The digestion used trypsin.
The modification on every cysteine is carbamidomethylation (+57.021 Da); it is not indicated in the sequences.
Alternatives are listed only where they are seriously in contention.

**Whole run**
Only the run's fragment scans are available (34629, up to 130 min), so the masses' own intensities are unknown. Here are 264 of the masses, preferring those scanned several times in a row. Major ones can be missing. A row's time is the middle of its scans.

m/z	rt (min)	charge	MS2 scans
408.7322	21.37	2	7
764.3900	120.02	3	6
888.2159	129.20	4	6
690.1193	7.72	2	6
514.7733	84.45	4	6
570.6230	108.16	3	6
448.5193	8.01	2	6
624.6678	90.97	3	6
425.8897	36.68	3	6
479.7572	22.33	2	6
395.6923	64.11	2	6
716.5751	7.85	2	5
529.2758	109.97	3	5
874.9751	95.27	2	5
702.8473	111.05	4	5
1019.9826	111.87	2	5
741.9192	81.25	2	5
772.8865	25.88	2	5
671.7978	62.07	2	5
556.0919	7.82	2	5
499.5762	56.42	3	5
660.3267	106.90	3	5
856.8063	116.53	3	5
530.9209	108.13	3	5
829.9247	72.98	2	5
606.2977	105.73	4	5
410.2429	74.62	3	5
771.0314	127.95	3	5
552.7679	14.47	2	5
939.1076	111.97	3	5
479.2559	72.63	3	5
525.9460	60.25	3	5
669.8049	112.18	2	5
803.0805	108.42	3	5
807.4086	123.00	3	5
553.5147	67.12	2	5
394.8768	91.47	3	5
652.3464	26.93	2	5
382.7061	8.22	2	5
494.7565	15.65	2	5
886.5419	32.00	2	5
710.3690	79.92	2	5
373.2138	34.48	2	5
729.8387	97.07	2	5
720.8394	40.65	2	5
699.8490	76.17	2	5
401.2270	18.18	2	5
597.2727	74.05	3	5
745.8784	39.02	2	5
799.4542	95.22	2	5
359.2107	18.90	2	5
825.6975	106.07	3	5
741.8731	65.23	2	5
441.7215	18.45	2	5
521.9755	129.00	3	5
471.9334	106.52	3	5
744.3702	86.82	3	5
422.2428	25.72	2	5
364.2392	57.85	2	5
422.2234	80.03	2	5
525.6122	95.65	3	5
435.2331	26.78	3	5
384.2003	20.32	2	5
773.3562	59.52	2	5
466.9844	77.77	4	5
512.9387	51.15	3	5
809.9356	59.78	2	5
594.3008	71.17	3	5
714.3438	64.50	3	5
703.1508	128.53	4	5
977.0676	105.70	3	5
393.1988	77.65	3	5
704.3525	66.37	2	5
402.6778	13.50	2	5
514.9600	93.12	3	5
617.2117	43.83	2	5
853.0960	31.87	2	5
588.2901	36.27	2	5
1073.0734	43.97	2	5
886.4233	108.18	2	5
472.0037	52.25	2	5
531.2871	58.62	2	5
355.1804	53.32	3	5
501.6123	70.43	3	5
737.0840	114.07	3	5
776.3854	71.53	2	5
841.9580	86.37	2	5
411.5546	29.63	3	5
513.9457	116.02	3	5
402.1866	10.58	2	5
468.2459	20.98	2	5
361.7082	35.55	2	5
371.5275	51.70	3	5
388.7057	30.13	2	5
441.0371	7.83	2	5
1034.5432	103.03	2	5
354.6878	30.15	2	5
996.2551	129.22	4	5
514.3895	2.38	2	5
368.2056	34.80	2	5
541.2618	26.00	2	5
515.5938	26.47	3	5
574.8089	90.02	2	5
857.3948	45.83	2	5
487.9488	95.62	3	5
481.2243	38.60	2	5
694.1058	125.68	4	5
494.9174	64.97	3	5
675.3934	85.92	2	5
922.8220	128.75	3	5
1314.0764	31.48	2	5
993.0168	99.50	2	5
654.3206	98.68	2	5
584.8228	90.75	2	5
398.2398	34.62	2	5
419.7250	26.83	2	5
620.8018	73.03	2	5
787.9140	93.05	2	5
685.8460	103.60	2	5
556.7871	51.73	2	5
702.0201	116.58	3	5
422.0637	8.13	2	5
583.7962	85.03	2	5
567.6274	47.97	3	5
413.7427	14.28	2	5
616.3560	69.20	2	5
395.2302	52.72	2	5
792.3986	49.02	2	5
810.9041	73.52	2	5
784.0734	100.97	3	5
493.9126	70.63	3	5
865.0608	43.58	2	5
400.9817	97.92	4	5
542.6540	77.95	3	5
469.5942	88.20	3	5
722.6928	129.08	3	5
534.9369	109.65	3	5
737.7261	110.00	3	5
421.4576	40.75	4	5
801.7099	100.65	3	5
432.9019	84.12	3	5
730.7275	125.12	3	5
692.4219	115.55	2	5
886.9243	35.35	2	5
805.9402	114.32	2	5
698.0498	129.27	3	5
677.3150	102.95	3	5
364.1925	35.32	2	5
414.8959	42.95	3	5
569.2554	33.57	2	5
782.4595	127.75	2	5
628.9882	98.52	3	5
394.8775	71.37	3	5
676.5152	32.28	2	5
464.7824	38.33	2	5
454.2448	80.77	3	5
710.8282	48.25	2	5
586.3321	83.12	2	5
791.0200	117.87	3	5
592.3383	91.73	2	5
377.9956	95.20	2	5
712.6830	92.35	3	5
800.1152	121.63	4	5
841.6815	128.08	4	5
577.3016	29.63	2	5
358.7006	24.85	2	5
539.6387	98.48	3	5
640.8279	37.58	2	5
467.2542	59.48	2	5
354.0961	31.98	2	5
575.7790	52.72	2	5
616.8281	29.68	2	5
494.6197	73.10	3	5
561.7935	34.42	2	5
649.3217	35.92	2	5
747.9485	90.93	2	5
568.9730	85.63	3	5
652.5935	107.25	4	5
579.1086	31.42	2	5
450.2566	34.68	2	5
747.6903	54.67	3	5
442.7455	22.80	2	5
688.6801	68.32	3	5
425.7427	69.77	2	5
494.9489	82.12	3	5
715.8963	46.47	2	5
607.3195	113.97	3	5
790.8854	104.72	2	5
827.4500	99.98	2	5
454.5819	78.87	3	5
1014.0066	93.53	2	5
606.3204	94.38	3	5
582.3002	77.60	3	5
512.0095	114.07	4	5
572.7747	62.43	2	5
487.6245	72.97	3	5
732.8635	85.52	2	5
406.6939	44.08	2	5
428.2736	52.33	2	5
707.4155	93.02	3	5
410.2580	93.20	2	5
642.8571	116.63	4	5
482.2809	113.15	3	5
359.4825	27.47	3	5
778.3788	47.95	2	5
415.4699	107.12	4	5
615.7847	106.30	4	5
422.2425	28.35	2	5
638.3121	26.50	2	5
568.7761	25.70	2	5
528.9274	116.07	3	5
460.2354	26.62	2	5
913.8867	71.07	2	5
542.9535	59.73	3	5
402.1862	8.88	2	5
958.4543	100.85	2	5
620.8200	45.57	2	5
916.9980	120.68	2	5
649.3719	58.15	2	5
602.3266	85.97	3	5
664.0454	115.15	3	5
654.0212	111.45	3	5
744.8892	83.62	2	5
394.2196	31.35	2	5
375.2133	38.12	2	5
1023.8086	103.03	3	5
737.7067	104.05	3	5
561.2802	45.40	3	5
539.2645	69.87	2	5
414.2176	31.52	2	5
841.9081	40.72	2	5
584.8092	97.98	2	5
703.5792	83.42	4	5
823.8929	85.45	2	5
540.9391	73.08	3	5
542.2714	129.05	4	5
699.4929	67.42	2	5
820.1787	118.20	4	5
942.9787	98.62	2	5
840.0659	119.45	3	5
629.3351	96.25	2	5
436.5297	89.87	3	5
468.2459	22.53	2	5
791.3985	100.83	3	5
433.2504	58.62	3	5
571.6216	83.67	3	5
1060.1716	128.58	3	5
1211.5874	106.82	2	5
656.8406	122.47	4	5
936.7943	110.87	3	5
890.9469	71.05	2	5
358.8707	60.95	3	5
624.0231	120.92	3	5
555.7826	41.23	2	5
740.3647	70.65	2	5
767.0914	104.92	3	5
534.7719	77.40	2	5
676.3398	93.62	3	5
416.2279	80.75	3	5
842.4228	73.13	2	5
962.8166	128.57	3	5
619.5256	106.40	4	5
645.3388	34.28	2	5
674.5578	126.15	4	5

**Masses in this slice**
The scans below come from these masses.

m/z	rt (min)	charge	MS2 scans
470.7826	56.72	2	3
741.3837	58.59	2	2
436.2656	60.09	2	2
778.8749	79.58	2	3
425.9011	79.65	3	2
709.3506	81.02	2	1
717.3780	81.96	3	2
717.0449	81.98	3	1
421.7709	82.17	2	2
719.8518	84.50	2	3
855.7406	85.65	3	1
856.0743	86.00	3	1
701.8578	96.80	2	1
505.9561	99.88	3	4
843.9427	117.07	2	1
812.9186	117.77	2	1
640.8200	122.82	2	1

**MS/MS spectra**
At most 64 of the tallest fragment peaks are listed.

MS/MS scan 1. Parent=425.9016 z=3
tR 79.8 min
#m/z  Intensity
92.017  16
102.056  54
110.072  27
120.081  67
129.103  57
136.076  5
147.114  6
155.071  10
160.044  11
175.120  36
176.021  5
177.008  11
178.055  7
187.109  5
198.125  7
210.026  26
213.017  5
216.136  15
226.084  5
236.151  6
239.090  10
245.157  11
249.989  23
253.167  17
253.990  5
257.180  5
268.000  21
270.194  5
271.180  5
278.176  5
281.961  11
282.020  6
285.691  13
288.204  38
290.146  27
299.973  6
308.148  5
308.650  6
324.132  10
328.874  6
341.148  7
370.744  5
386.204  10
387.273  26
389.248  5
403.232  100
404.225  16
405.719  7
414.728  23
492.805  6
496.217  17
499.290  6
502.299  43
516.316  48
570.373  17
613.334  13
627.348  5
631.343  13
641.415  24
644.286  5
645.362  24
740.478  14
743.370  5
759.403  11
Annotation:
y2 +RD	290.146
y3 +L	403.232
y4 +L	516.316
y5 +E	645.362
y6 +N	759.403
b2 +SK	216.136
b6	631.343
y5-H2O	627.348
b2-H2O	198.125
b4-H2O	386.204
b5-H2O	499.290
b6-H2O	613.334
b7-NH3	743.370
imm. E	102.056
ID: SKTSINELLRD
ID confidence: very high

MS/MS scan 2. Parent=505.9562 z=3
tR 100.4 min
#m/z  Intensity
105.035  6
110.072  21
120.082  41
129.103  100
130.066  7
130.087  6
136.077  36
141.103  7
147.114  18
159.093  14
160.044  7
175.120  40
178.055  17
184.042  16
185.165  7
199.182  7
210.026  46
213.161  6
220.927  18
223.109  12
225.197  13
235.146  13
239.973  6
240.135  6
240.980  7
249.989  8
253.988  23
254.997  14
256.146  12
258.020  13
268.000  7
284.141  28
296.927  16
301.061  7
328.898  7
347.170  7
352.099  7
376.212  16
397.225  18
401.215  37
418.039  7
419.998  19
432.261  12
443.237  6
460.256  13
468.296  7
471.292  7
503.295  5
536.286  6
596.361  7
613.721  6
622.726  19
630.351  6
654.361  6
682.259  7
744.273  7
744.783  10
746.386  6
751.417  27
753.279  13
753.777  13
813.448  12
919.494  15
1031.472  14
Annotation:
y1 +K	147.114
y4 +HLA	468.296
y6 +AD	654.361
y7 +P	751.417
y7++	376.212
y9++ +PA	460.256
b5	596.361
y1-H2O	129.103
y1-NH3	130.087
imm. H	110.072
imm. W	159.093
ID: AKPWLPAPADHLAK picked at isotope +1
ID confidence: high

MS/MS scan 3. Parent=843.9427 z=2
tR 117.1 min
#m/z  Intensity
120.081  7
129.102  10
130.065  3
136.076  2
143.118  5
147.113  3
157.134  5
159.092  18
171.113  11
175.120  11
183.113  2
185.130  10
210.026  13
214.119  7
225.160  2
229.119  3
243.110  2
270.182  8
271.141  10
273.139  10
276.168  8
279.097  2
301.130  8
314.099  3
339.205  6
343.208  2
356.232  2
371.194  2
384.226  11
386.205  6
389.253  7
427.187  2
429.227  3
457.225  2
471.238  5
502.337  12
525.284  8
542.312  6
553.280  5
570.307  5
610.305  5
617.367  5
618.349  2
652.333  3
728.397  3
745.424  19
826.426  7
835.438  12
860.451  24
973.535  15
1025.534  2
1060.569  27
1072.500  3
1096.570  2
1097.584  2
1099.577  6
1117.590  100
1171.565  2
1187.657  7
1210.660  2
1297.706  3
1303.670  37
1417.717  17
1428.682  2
Annotation:
y1 +R	175.120
y2 +T	276.168
y3 +L	389.253
y4 +L	502.337
y5 +D	617.367
y6 +Q	745.424
y7 +D	860.451
y8 +L	973.535
y9 +S	1060.569
y10 +G	1117.590
y11 +W	1303.670
y11++	652.333
y12 +N	1417.717
b2 +IG	171.113
b3 +V	270.182
b4 +N	384.226
b5 +W	570.307
y6-NH3	728.397
y10-H2O	1099.577
b5-NH3	553.280
b6-NH3	610.305
a2	143.118
a4	356.232
a5	542.312
precursor-NH3++	835.438
int. VN	214.119
int. LD	229.119
int. GVN	271.141
int. NW	301.130
int. GVNW	457.225
imm. W	159.092
ID: IGVNWGSLDQDLLTR
ID confidence: very high

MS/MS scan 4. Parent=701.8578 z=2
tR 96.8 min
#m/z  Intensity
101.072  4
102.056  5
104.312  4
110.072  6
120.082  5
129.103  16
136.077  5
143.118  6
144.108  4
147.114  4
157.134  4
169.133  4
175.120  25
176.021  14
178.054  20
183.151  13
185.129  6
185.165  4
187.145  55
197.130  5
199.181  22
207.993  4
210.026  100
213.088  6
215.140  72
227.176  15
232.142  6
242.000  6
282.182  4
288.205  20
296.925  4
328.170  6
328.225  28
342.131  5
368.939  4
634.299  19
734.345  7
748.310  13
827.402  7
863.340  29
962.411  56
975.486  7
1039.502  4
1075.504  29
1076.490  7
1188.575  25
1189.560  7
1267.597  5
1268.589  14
Annotation:
y1 +R	175.120
y2 +L	288.205
y6	748.310
y7 +D	863.340
y8 +V	962.411
y9 +I	1075.504
y10 +L	1188.575
b2 +TI	215.140
b3 +L	328.225
b2-H2O	197.130
a2	187.145
int. IL-CO	199.181
int. IL	227.176
ID: TILIVDDDDDLR
ID confidence: moderate
Next best: TILLVDDDDDLR, very low
I/L variants: identical fragment masses.

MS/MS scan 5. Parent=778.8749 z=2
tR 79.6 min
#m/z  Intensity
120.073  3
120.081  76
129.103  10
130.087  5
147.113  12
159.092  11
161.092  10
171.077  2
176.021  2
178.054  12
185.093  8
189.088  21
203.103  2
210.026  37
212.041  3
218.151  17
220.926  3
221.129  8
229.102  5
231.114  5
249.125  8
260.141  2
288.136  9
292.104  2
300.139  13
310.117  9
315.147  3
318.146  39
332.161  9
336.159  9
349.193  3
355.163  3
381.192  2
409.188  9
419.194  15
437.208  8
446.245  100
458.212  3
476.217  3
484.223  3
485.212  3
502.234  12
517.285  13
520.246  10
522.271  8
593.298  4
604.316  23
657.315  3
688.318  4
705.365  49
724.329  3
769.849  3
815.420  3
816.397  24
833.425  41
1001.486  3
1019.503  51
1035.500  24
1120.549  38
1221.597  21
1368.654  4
Annotation:
y1 +K	147.113
y2 +A	218.151
y3 +M	349.193
y4 +P	446.245
y5 +A	517.285
y6 +S	604.316
y7 +T	705.365
y8 +Q	833.425
y9 +W	1019.503
y10 +T	1120.549
y11 +T	1221.597
y12 +F	1368.654
b2 +TS	189.088
b3 +F	336.159
b4 +T	437.208
b6 +TW	724.329
y1-H2O	129.103
y1-NH3	130.087
y3-NH3	332.161
y8-H2O	815.420
y8-NH3	816.397
y9-H2O	1001.486
b2-H2O	171.077
b3-H2O	318.146
b4-H2O	419.194
b5-H2O	520.246
a2	161.092
int. TT-H2O	185.093
int. TT	203.103
int. FT-CO	221.129
int. PM	229.102
int. FT-H2O	231.114
int. FT	249.125
int. TW-CO	260.141
int. TW	288.136
int. APM	300.139
int. WQ	315.147
imm. F	120.081
imm. W	159.092
ID: TSFTTWQTSAPMAK
ID confidence: very high

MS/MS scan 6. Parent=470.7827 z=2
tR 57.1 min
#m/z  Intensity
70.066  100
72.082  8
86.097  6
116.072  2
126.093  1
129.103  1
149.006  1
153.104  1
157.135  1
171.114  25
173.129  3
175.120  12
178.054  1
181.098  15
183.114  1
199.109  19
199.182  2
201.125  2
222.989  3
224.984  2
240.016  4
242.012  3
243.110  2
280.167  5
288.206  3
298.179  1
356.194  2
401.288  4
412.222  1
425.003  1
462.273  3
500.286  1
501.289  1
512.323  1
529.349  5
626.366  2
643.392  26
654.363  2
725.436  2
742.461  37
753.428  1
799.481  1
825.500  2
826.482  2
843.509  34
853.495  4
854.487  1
Annotation:
y1 +R	175.120
y2 +I	288.206
y3 +L	401.288
y4 +Q	529.349
y5 +N	643.392
y6 +V	742.461
y7 +T	843.509
b2 +PT	199.109
b3 +V	298.179
b4 +N	412.222
y4-NH3	512.323
y5-NH3	626.366
y6-NH3	725.436
y7-H2O	825.500
y7-NH3	826.482
b2-H2O	181.098
b3-H2O	280.167
a2	171.114
precursor-NH3++	462.273
int. TV-CO	173.129
int. TV-H2O	183.114
int. TV	201.125
int. NQ	243.110
int. NQL	356.194
imm. P	70.066
imm. V	72.082
imm. L/I	86.097
ID: PTVNQLIR
ID confidence: very high

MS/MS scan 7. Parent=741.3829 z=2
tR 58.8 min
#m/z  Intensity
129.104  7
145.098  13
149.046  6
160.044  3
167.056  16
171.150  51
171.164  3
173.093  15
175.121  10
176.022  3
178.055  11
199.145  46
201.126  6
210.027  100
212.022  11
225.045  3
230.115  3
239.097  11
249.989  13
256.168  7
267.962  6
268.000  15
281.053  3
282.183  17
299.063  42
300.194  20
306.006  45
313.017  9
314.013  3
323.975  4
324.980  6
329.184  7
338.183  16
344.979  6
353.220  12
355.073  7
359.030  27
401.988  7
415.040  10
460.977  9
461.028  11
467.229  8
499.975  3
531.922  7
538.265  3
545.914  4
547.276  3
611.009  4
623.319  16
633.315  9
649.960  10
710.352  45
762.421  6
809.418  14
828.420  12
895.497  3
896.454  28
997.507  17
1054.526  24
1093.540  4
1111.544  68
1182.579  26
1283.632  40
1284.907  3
Annotation:
y1 +R	175.121
y2 +Y	338.183
y3 +E	467.229
y5 +GV	623.319
y6 +S	710.352
y7 +V	809.418
y8 +S	896.454
y9 +T	997.507
y10 +G	1054.526
y11 +G	1111.544
y12 +A	1182.579
y13 +T	1283.632
b2 +VV	199.145
b3 +T	300.194
y11-H2O	1093.540
y11-H2O++	547.276
y13-H2O++	633.315
b3-H2O	282.183
b4-H2O	353.220
a2	171.150
int. TA-CO	145.098
int. TA	173.093
int. VT	201.126
int. TAG	230.115
int. VTAG	329.184
ID: VVTAGGTSVSGVEYR
ID confidence: very high

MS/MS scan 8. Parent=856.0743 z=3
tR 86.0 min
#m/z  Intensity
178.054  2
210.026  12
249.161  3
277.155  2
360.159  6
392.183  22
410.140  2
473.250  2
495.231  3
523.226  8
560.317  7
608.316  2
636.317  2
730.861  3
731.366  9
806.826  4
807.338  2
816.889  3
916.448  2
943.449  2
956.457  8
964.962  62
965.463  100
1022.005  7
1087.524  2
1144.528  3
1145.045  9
Annotation:
y5	560.317
y14++	730.861
y16++ +GD	816.889
y19++ +AGA	916.448
y20++ +P	964.962
y23++ +DML	1144.528
b2 +LY	277.155
b3 +D	392.183
b4 +M	523.226
b5 +L	636.317
y20-NH3++	956.457
a2	249.161
a4	495.231
a5	608.316
int. DML	360.159
int. YDM	410.140
y14++ iso1	731.366
y20++ iso1	965.463
ID: LYDMLPAGAGDSSEGRTPADNATVR picked at isotope +2
ID confidence: high

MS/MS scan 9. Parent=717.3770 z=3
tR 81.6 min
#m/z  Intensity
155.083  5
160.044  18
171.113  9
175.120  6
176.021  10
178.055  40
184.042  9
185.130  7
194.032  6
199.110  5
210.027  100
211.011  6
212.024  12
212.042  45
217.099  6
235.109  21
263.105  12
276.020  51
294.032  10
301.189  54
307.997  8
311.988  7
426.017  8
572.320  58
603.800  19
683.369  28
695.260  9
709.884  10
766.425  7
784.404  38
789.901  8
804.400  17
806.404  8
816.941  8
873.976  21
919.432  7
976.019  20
Annotation:
y1 +R	175.120
y6	572.320
y8 +PD	784.404
y15++	709.884
y16++ +L	766.425
y17++ +T	816.941
y18++ +N	873.976
y20++ +GF	976.019
b2 +TP	199.110
b14++	683.369
a2	171.113
ID: TPGFNTLAVHAGAKPDPATGAR picked at isotope +1
ID confidence: high

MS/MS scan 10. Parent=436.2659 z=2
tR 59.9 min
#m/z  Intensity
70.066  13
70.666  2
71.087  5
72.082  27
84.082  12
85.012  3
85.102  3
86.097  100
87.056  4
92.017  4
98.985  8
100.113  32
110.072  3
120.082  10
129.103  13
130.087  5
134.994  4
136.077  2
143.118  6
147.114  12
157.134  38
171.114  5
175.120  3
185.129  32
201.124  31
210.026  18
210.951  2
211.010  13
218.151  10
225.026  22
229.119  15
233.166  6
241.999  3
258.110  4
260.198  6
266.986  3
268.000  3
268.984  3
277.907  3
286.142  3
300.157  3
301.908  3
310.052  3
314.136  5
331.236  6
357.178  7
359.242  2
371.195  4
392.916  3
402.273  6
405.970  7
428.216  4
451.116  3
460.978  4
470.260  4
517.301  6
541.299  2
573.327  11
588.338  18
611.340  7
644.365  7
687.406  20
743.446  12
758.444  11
Annotation:
y1 +K	147.114
y2 +A	218.151
y3 +I	331.236
y4 +A	402.273
y5 +D	517.301
y6 +A	588.338
y7 +V	687.406
y8 +A	758.444
b2 +LA	185.129
b5 +VAD	470.260
b6 +A	541.299
y1-H2O	129.103
y1-NH3	130.087
y2-NH3	201.124
a2	157.134
int. AV-CO	143.118
int. AV	171.114
int. ADA	258.110
int. VAD	286.142
int. DAI	300.157
int. AVAD	357.178
int. ADAI	371.195
imm. V	72.082
imm. K-NH3	84.082
imm. L/I	86.097
ID: LAVADAIAK
ID confidence: very high

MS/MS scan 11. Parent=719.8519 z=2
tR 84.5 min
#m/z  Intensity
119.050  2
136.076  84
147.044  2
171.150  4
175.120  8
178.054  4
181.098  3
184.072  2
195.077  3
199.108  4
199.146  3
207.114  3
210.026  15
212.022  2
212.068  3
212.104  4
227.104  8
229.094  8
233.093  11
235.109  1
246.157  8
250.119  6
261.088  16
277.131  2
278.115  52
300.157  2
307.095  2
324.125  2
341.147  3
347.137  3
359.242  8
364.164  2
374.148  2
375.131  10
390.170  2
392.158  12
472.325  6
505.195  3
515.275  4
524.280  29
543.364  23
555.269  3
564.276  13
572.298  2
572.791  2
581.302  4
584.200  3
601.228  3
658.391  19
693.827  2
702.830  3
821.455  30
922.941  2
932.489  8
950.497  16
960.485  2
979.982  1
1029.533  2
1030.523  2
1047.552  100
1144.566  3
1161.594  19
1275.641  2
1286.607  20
Annotation:
y1 +R	175.120
y2 +A	246.157
y3 +L	359.242
y4 +L	472.325
y5 +A	543.364
y6 +D	658.391
y7 +Y	821.455
y8 +E	950.497
y9 +P	1047.552
y9++	524.280
y10 +N	1161.594
y10++	581.302
y11 +N	1275.641
b2 +YN	278.115
b3 +N	392.158
y8-H2O	932.489
y9-H2O	1029.533
y9-NH3	1030.523
y9-H2O++	515.275
y10-NH3	1144.566
y10-H2O++	572.298
y10-NH3++	572.791
b2-NH3	261.088
b3-H2O	374.148
b3-NH3	375.131
b5-NH3	601.228
a2	250.119
a3	364.164
int. PE-CO	199.108
int. NP	212.104
int. PE	227.104
int. NN	229.094
int. DAL	300.157
int. NPE	341.147
int. PEY	390.170
int. PEYD	505.195
imm. Y	136.076
ID: YNNPEYDALLAR
ID confidence: very high

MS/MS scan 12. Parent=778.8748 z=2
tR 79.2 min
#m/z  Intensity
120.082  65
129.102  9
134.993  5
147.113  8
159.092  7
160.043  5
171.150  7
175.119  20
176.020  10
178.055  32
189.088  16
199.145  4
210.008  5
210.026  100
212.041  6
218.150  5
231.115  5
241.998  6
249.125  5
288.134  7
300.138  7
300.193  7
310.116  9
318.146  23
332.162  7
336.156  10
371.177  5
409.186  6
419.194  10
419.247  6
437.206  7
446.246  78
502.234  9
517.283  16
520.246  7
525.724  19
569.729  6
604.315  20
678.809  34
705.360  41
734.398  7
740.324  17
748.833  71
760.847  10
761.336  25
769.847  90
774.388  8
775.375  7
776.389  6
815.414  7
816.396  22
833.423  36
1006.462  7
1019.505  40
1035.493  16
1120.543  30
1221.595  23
The same precursor as scan 5 and at about the same time. The peaks in common include scan 5's y4, y5, y6, y7, y8, y9, y10 and y11.
Annotation:
y1 +K	147.113
y2 +A	218.150
y4 +PM	446.246
y5 +A	517.283
y6 +S	604.315
y7 +T	705.360
y8 +Q	833.423
y9 +W	1019.505
y10 +T	1120.543
y11 +T	1221.595
b2 +TS	189.088
b3 +F	336.156
b4 +T	437.206
y1-H2O	129.102
y3-NH3	332.162
y8-H2O	815.414
y8-NH3	816.396
b3-H2O	318.146
b4-H2O	419.194
b5-H2O	520.246
int. FT-H2O	231.115
int. FT	249.125
int. TW	288.134
int. APM	300.138
int. APMA	371.177
imm. F	120.082
imm. W	159.092
ID: TSFTTWQTSAPMAK
ID confidence: very high

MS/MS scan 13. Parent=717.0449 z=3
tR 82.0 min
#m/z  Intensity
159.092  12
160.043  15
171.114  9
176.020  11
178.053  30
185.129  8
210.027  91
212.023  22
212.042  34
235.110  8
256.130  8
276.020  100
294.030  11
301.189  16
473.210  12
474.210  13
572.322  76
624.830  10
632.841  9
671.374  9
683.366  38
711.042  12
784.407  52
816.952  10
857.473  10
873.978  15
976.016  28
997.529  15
Annotation:
y6	572.322
y8 +PD	784.407
y13++	624.830
y17++	816.952
y18++ +N	873.978
y20++ +GF	976.016
b3 +TPG	256.130
b14++	683.366
a2	171.114
precursor-H2O+++	711.042
ID: TPGFNTLAVHAGAKPDPATGAR
ID confidence: high

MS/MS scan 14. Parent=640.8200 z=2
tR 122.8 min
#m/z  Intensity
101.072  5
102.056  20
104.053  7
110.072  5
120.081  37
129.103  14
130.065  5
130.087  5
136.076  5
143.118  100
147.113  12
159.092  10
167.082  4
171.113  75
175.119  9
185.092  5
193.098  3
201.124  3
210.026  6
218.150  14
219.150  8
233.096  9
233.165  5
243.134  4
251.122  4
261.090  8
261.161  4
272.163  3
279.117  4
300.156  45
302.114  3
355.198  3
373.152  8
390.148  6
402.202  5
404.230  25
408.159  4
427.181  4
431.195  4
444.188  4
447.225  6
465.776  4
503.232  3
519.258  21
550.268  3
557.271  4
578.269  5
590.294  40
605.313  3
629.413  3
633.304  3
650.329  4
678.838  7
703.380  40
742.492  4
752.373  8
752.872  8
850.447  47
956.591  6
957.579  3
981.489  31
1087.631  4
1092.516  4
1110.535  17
Annotation:
y1 +K	147.113
y2 +A	218.150
y3 +W	404.230
y4 +D	519.258
y5 +A	590.294
y6 +L	703.380
y7 +F	850.447
y8 +M	981.489
y9 +E	1110.535
b2 +GL	171.113
b3 +E	300.156
b4 +M	431.195
b5 +F	578.269
y1-H2O	129.103
y1-NH3	130.087
y2-NH3	201.124
y9-H2O	1092.516
a2	143.118
a3	272.163
a5	550.268
int. EM-CO	233.096
int. FL-CO	233.165
int. LE	243.134
int. MF-CO	251.122
int. EM	261.090
int. FL	261.161
int. MF	279.117
int. DW	302.114
int. ADW	373.152
int. EMF-H2O	390.148
int. EMF	408.159
int. ADWA	444.188
int. FLAD	447.225
imm. E	102.056
imm. M	104.053
imm. F	120.081
imm. W	159.092
ID: GLEMFLADWAK
ID confidence: very high
Further peaks fit a co-eluting peptide: VFQTGADLMDVLVNLKR, charge 3, m/z 640.35; its peaks: y1 175.119, y5 629.413, y6 742.492, y8 956.591, y9 1087.631

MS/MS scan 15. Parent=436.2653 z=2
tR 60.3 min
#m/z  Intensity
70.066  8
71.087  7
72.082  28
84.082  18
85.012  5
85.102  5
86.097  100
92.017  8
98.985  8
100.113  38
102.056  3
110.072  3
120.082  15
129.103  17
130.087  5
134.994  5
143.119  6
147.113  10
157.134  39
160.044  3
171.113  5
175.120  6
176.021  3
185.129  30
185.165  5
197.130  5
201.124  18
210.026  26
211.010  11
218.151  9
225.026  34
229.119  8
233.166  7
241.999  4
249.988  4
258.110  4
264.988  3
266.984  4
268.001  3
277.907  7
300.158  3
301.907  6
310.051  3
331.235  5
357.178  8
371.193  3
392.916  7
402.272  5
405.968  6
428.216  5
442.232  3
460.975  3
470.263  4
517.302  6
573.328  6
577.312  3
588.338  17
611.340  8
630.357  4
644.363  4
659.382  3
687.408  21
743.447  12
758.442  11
The same precursor as scan 10 and at about the same time. Recurring here: that scan's y1, y2, y3, y4, y5, y6, y7 and y8.
Annotation:
y1 +K	147.113
y2 +A	218.151
y3 +I	331.235
y4 +A	402.272
y5 +D	517.302
y6 +A	588.338
y7 +V	687.408
y8 +A	758.442
b2 +LA	185.129
b5 +VAD	470.263
y1-H2O	129.103
y1-NH3	130.087
y2-NH3	201.124
a2	157.134
int. AV-CO	143.119
int. AV	171.113
int. ADA	258.110
int. DAI	300.158
int. AVAD	357.178
int. ADAI	371.193
imm. V	72.082
imm. K-NH3	84.082
imm. L/I	86.097
ID: LAVADAIAK
ID confidence: very high

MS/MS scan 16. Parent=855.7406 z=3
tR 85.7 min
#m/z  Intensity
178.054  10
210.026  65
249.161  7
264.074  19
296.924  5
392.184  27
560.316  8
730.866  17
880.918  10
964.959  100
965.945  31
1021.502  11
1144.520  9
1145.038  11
Annotation:
y5	560.316
y14++	730.866
y18++	880.918
y20++ +PA	964.959
y21++ +L	1021.502
y23++ +DM	1144.520
b3 +LYD	392.184
a2	249.161
ID: LYDMLPAGAGDSSEGRTPADNATVR picked at isotope +1
ID confidence: high

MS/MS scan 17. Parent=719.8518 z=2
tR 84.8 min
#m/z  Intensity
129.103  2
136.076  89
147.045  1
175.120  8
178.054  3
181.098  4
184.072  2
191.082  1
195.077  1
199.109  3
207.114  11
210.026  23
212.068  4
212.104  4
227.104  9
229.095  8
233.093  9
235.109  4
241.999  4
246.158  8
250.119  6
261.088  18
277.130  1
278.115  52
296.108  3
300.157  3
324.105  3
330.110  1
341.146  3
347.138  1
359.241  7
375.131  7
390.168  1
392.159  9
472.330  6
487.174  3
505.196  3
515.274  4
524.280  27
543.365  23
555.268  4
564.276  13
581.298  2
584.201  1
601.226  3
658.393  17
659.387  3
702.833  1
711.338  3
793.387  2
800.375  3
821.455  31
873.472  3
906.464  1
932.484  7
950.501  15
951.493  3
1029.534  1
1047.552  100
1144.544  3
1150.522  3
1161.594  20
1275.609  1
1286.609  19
The same precursor as scan 11 and at about the same time. The peaks in common include that scan's y5, y6, y7, y8, y9, y9++, y10 and y10++.
Annotation:
y1 +R	175.120
y2 +A	246.158
y3 +L	359.241
y4 +L	472.330
y5 +A	543.365
y6 +D	658.393
y7 +Y	821.455
y8 +E	950.501
y9 +P	1047.552
y9++	524.280
y10 +N	1161.594
y10++	581.298
b2 +YN	278.115
b3 +N	392.159
y8-H2O	932.484
y9-H2O	1029.534
y9-H2O++	515.274
b2-NH3	261.088
b3-NH3	375.131
b5-NH3	601.226
a2	250.119
precursor-NH3++	711.338
int. PE-CO	199.109
int. NP	212.104
int. PE	227.104
int. NN	229.095
int. DAL	300.157
int. NPE	341.146
int. PEY	390.168
int. PEYD	505.196
imm. Y	136.076
ID: YNNPEYDALLAR
ID confidence: very high

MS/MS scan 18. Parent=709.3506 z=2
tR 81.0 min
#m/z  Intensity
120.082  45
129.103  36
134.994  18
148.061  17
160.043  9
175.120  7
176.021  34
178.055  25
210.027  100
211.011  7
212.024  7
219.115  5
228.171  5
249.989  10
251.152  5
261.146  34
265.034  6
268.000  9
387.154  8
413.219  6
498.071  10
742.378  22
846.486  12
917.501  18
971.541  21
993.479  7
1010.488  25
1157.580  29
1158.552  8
Annotation:
y1 +E	148.061
y2 +L	261.146
b7	742.378
b10 +PNG	1010.488
b4-H2O	413.219
b10-NH3	993.479
imm. F	120.082
ID: KNSTPVDPNGFLE
ID confidence: high

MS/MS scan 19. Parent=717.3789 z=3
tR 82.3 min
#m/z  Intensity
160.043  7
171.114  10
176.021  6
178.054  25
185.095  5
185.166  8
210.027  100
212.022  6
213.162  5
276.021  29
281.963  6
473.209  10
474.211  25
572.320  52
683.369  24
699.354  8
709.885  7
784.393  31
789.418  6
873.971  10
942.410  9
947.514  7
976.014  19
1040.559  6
Annotation:
y6	572.320
y8 +PD	784.393
y11 +GAK	1040.559
y15++	709.885
y18++ +NTL	873.971
y19++ +F	947.514
y20++ +G	976.014
b14++	683.369
b16++ +PD	789.418
a2	171.114
ID: TPGFNTLAVHAGAKPDPATGAR picked at isotope +1
ID confidence: high

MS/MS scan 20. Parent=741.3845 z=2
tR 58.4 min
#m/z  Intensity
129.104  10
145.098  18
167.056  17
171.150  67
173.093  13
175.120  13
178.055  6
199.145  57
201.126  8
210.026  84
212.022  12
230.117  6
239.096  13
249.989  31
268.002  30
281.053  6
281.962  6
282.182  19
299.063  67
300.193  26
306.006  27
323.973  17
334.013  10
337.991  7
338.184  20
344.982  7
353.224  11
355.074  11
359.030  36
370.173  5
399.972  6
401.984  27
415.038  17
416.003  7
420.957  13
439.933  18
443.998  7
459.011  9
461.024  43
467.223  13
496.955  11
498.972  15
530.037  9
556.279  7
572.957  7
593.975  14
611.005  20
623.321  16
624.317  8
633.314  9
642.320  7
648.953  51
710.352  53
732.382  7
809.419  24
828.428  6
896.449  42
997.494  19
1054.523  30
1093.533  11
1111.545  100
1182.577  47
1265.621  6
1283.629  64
The same precursor as scan 7 and at about the same time. Recurring here: scan 7's y6, y7, y8, y9, y10, y11, y12 and y13.
Annotation:
y1 +R	175.120
y2 +Y	338.184
y3 +E	467.223
y5 +GV	623.321
y6 +S	710.352
y7 +V	809.419
y8 +S	896.449
y9 +T	997.494
y10 +G	1054.523
y11 +G	1111.545
y11++	556.279
y12 +A	1182.577
y13 +T	1283.629
y13++	642.320
b2 +VV	199.145
b3 +T	300.193
y11-H2O	1093.533
y13-H2O	1265.621
y13-H2O++	633.314
b3-H2O	282.182
b4-H2O	353.224
a2	171.150
precursor-H2O++	732.382
int. TA-CO	145.098
int. TA	173.093
int. VT	201.126
int. TAG	230.117
ID: VVTAGGTSVSGVEYR
ID confidence: very high

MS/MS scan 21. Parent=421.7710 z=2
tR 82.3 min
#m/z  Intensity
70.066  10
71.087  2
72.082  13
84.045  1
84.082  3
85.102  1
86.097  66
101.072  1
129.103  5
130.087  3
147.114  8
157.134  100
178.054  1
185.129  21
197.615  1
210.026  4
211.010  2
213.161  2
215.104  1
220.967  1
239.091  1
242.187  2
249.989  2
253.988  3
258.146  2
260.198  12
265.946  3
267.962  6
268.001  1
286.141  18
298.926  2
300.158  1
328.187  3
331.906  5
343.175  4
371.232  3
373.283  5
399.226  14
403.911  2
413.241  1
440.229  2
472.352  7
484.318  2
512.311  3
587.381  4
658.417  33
Annotation:
y1 +K	147.114
y2 +L	260.198
y3 +L	373.283
y4 +V	472.352
y5 +D	587.381
y6 +A	658.417
b2 +AL	185.129
y1-H2O	129.103
y1-NH3	130.087
y2-H2O	242.187
a2	157.134
int. VL	213.161
int. DV	215.104
int. ADV	286.141
int. LAD	300.158
int. DVL	328.187
int. LADV	399.226
imm. V	72.082
imm. K-NH3	84.082
imm. L/I	86.097
ID: ALADVLLK
ID confidence: low
Next best: AIADVLLK, low
I/L variants: identical fragment masses.

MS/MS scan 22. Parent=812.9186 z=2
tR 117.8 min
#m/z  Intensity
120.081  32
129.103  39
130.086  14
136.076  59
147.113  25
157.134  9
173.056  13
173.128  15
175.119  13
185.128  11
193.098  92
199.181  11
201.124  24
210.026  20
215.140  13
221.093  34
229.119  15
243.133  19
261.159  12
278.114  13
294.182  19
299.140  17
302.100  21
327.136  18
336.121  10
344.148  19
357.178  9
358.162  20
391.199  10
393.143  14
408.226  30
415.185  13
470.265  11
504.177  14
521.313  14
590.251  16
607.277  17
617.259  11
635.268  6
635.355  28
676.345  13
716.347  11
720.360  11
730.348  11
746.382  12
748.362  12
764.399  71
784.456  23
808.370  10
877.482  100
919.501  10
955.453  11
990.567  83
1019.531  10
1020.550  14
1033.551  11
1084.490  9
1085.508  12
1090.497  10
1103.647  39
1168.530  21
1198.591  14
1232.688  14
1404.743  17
Annotation:
y1 +K	147.113
y2 +F	294.182
y3 +N	408.226
y4 +L	521.313
y5 +N	635.355
y6 +E	764.399
y7 +I	877.482
y8 +L	990.567
y9 +L	1103.647
y10 +E	1232.688
y12 +GD	1404.743
b2 +GY	221.093
b3 +G	278.114
b4 +D	393.143
b6 +EL	635.268
b7 +L	748.362
y1-H2O	129.103
y1-NH3	130.086
y3-NH3	391.199
y6-H2O	746.382
b5-H2O	504.177
b6-H2O	617.259
b7-H2O	730.348
a2	193.098
a6	607.277
a7	720.360
int. GD	173.056
int. EL-CO	215.140
int. EL	243.133
int. GDE	302.100
int. YGD	336.121
int. IEN	357.178
int. DEL	358.162
int. GDEL	415.185
int. LIEN	470.265
imm. F	120.081
imm. Y	136.076
ID: GYGDELLIENLNFK
ID confidence: very high

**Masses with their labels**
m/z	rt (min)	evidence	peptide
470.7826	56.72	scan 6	PTVNQLIR
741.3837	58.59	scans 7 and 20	VVTAGGTSVSGVEYR
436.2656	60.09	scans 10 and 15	LAVADAIAK
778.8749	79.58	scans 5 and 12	TSFTTWQTSAPMAK
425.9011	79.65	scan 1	SKTSINELLRD
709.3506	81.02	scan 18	KNSTPVDPNGFLE
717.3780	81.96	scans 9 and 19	TPGFNTLAVHAGAKPDPATGAR picked at isotope +1
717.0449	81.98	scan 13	TPGFNTLAVHAGAKPDPATGAR
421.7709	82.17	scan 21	ALADVLLK (I or L uncertain)
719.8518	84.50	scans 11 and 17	YNNPEYDALLAR
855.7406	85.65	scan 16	LYDMLPAGAGDSSEGRTPADNATVR picked at isotope +1
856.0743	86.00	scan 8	LYDMLPAGAGDSSEGRTPADNATVR picked at isotope +2
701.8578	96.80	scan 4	TILIVDDDDDLR (I or L uncertain)
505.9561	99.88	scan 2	AKPWLPAPADHLAK picked at isotope +1
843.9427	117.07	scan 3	IGVNWGSLDQDLLTR
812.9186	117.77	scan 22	GYGDELLIENLNFK
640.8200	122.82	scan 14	GLEMFLADWAK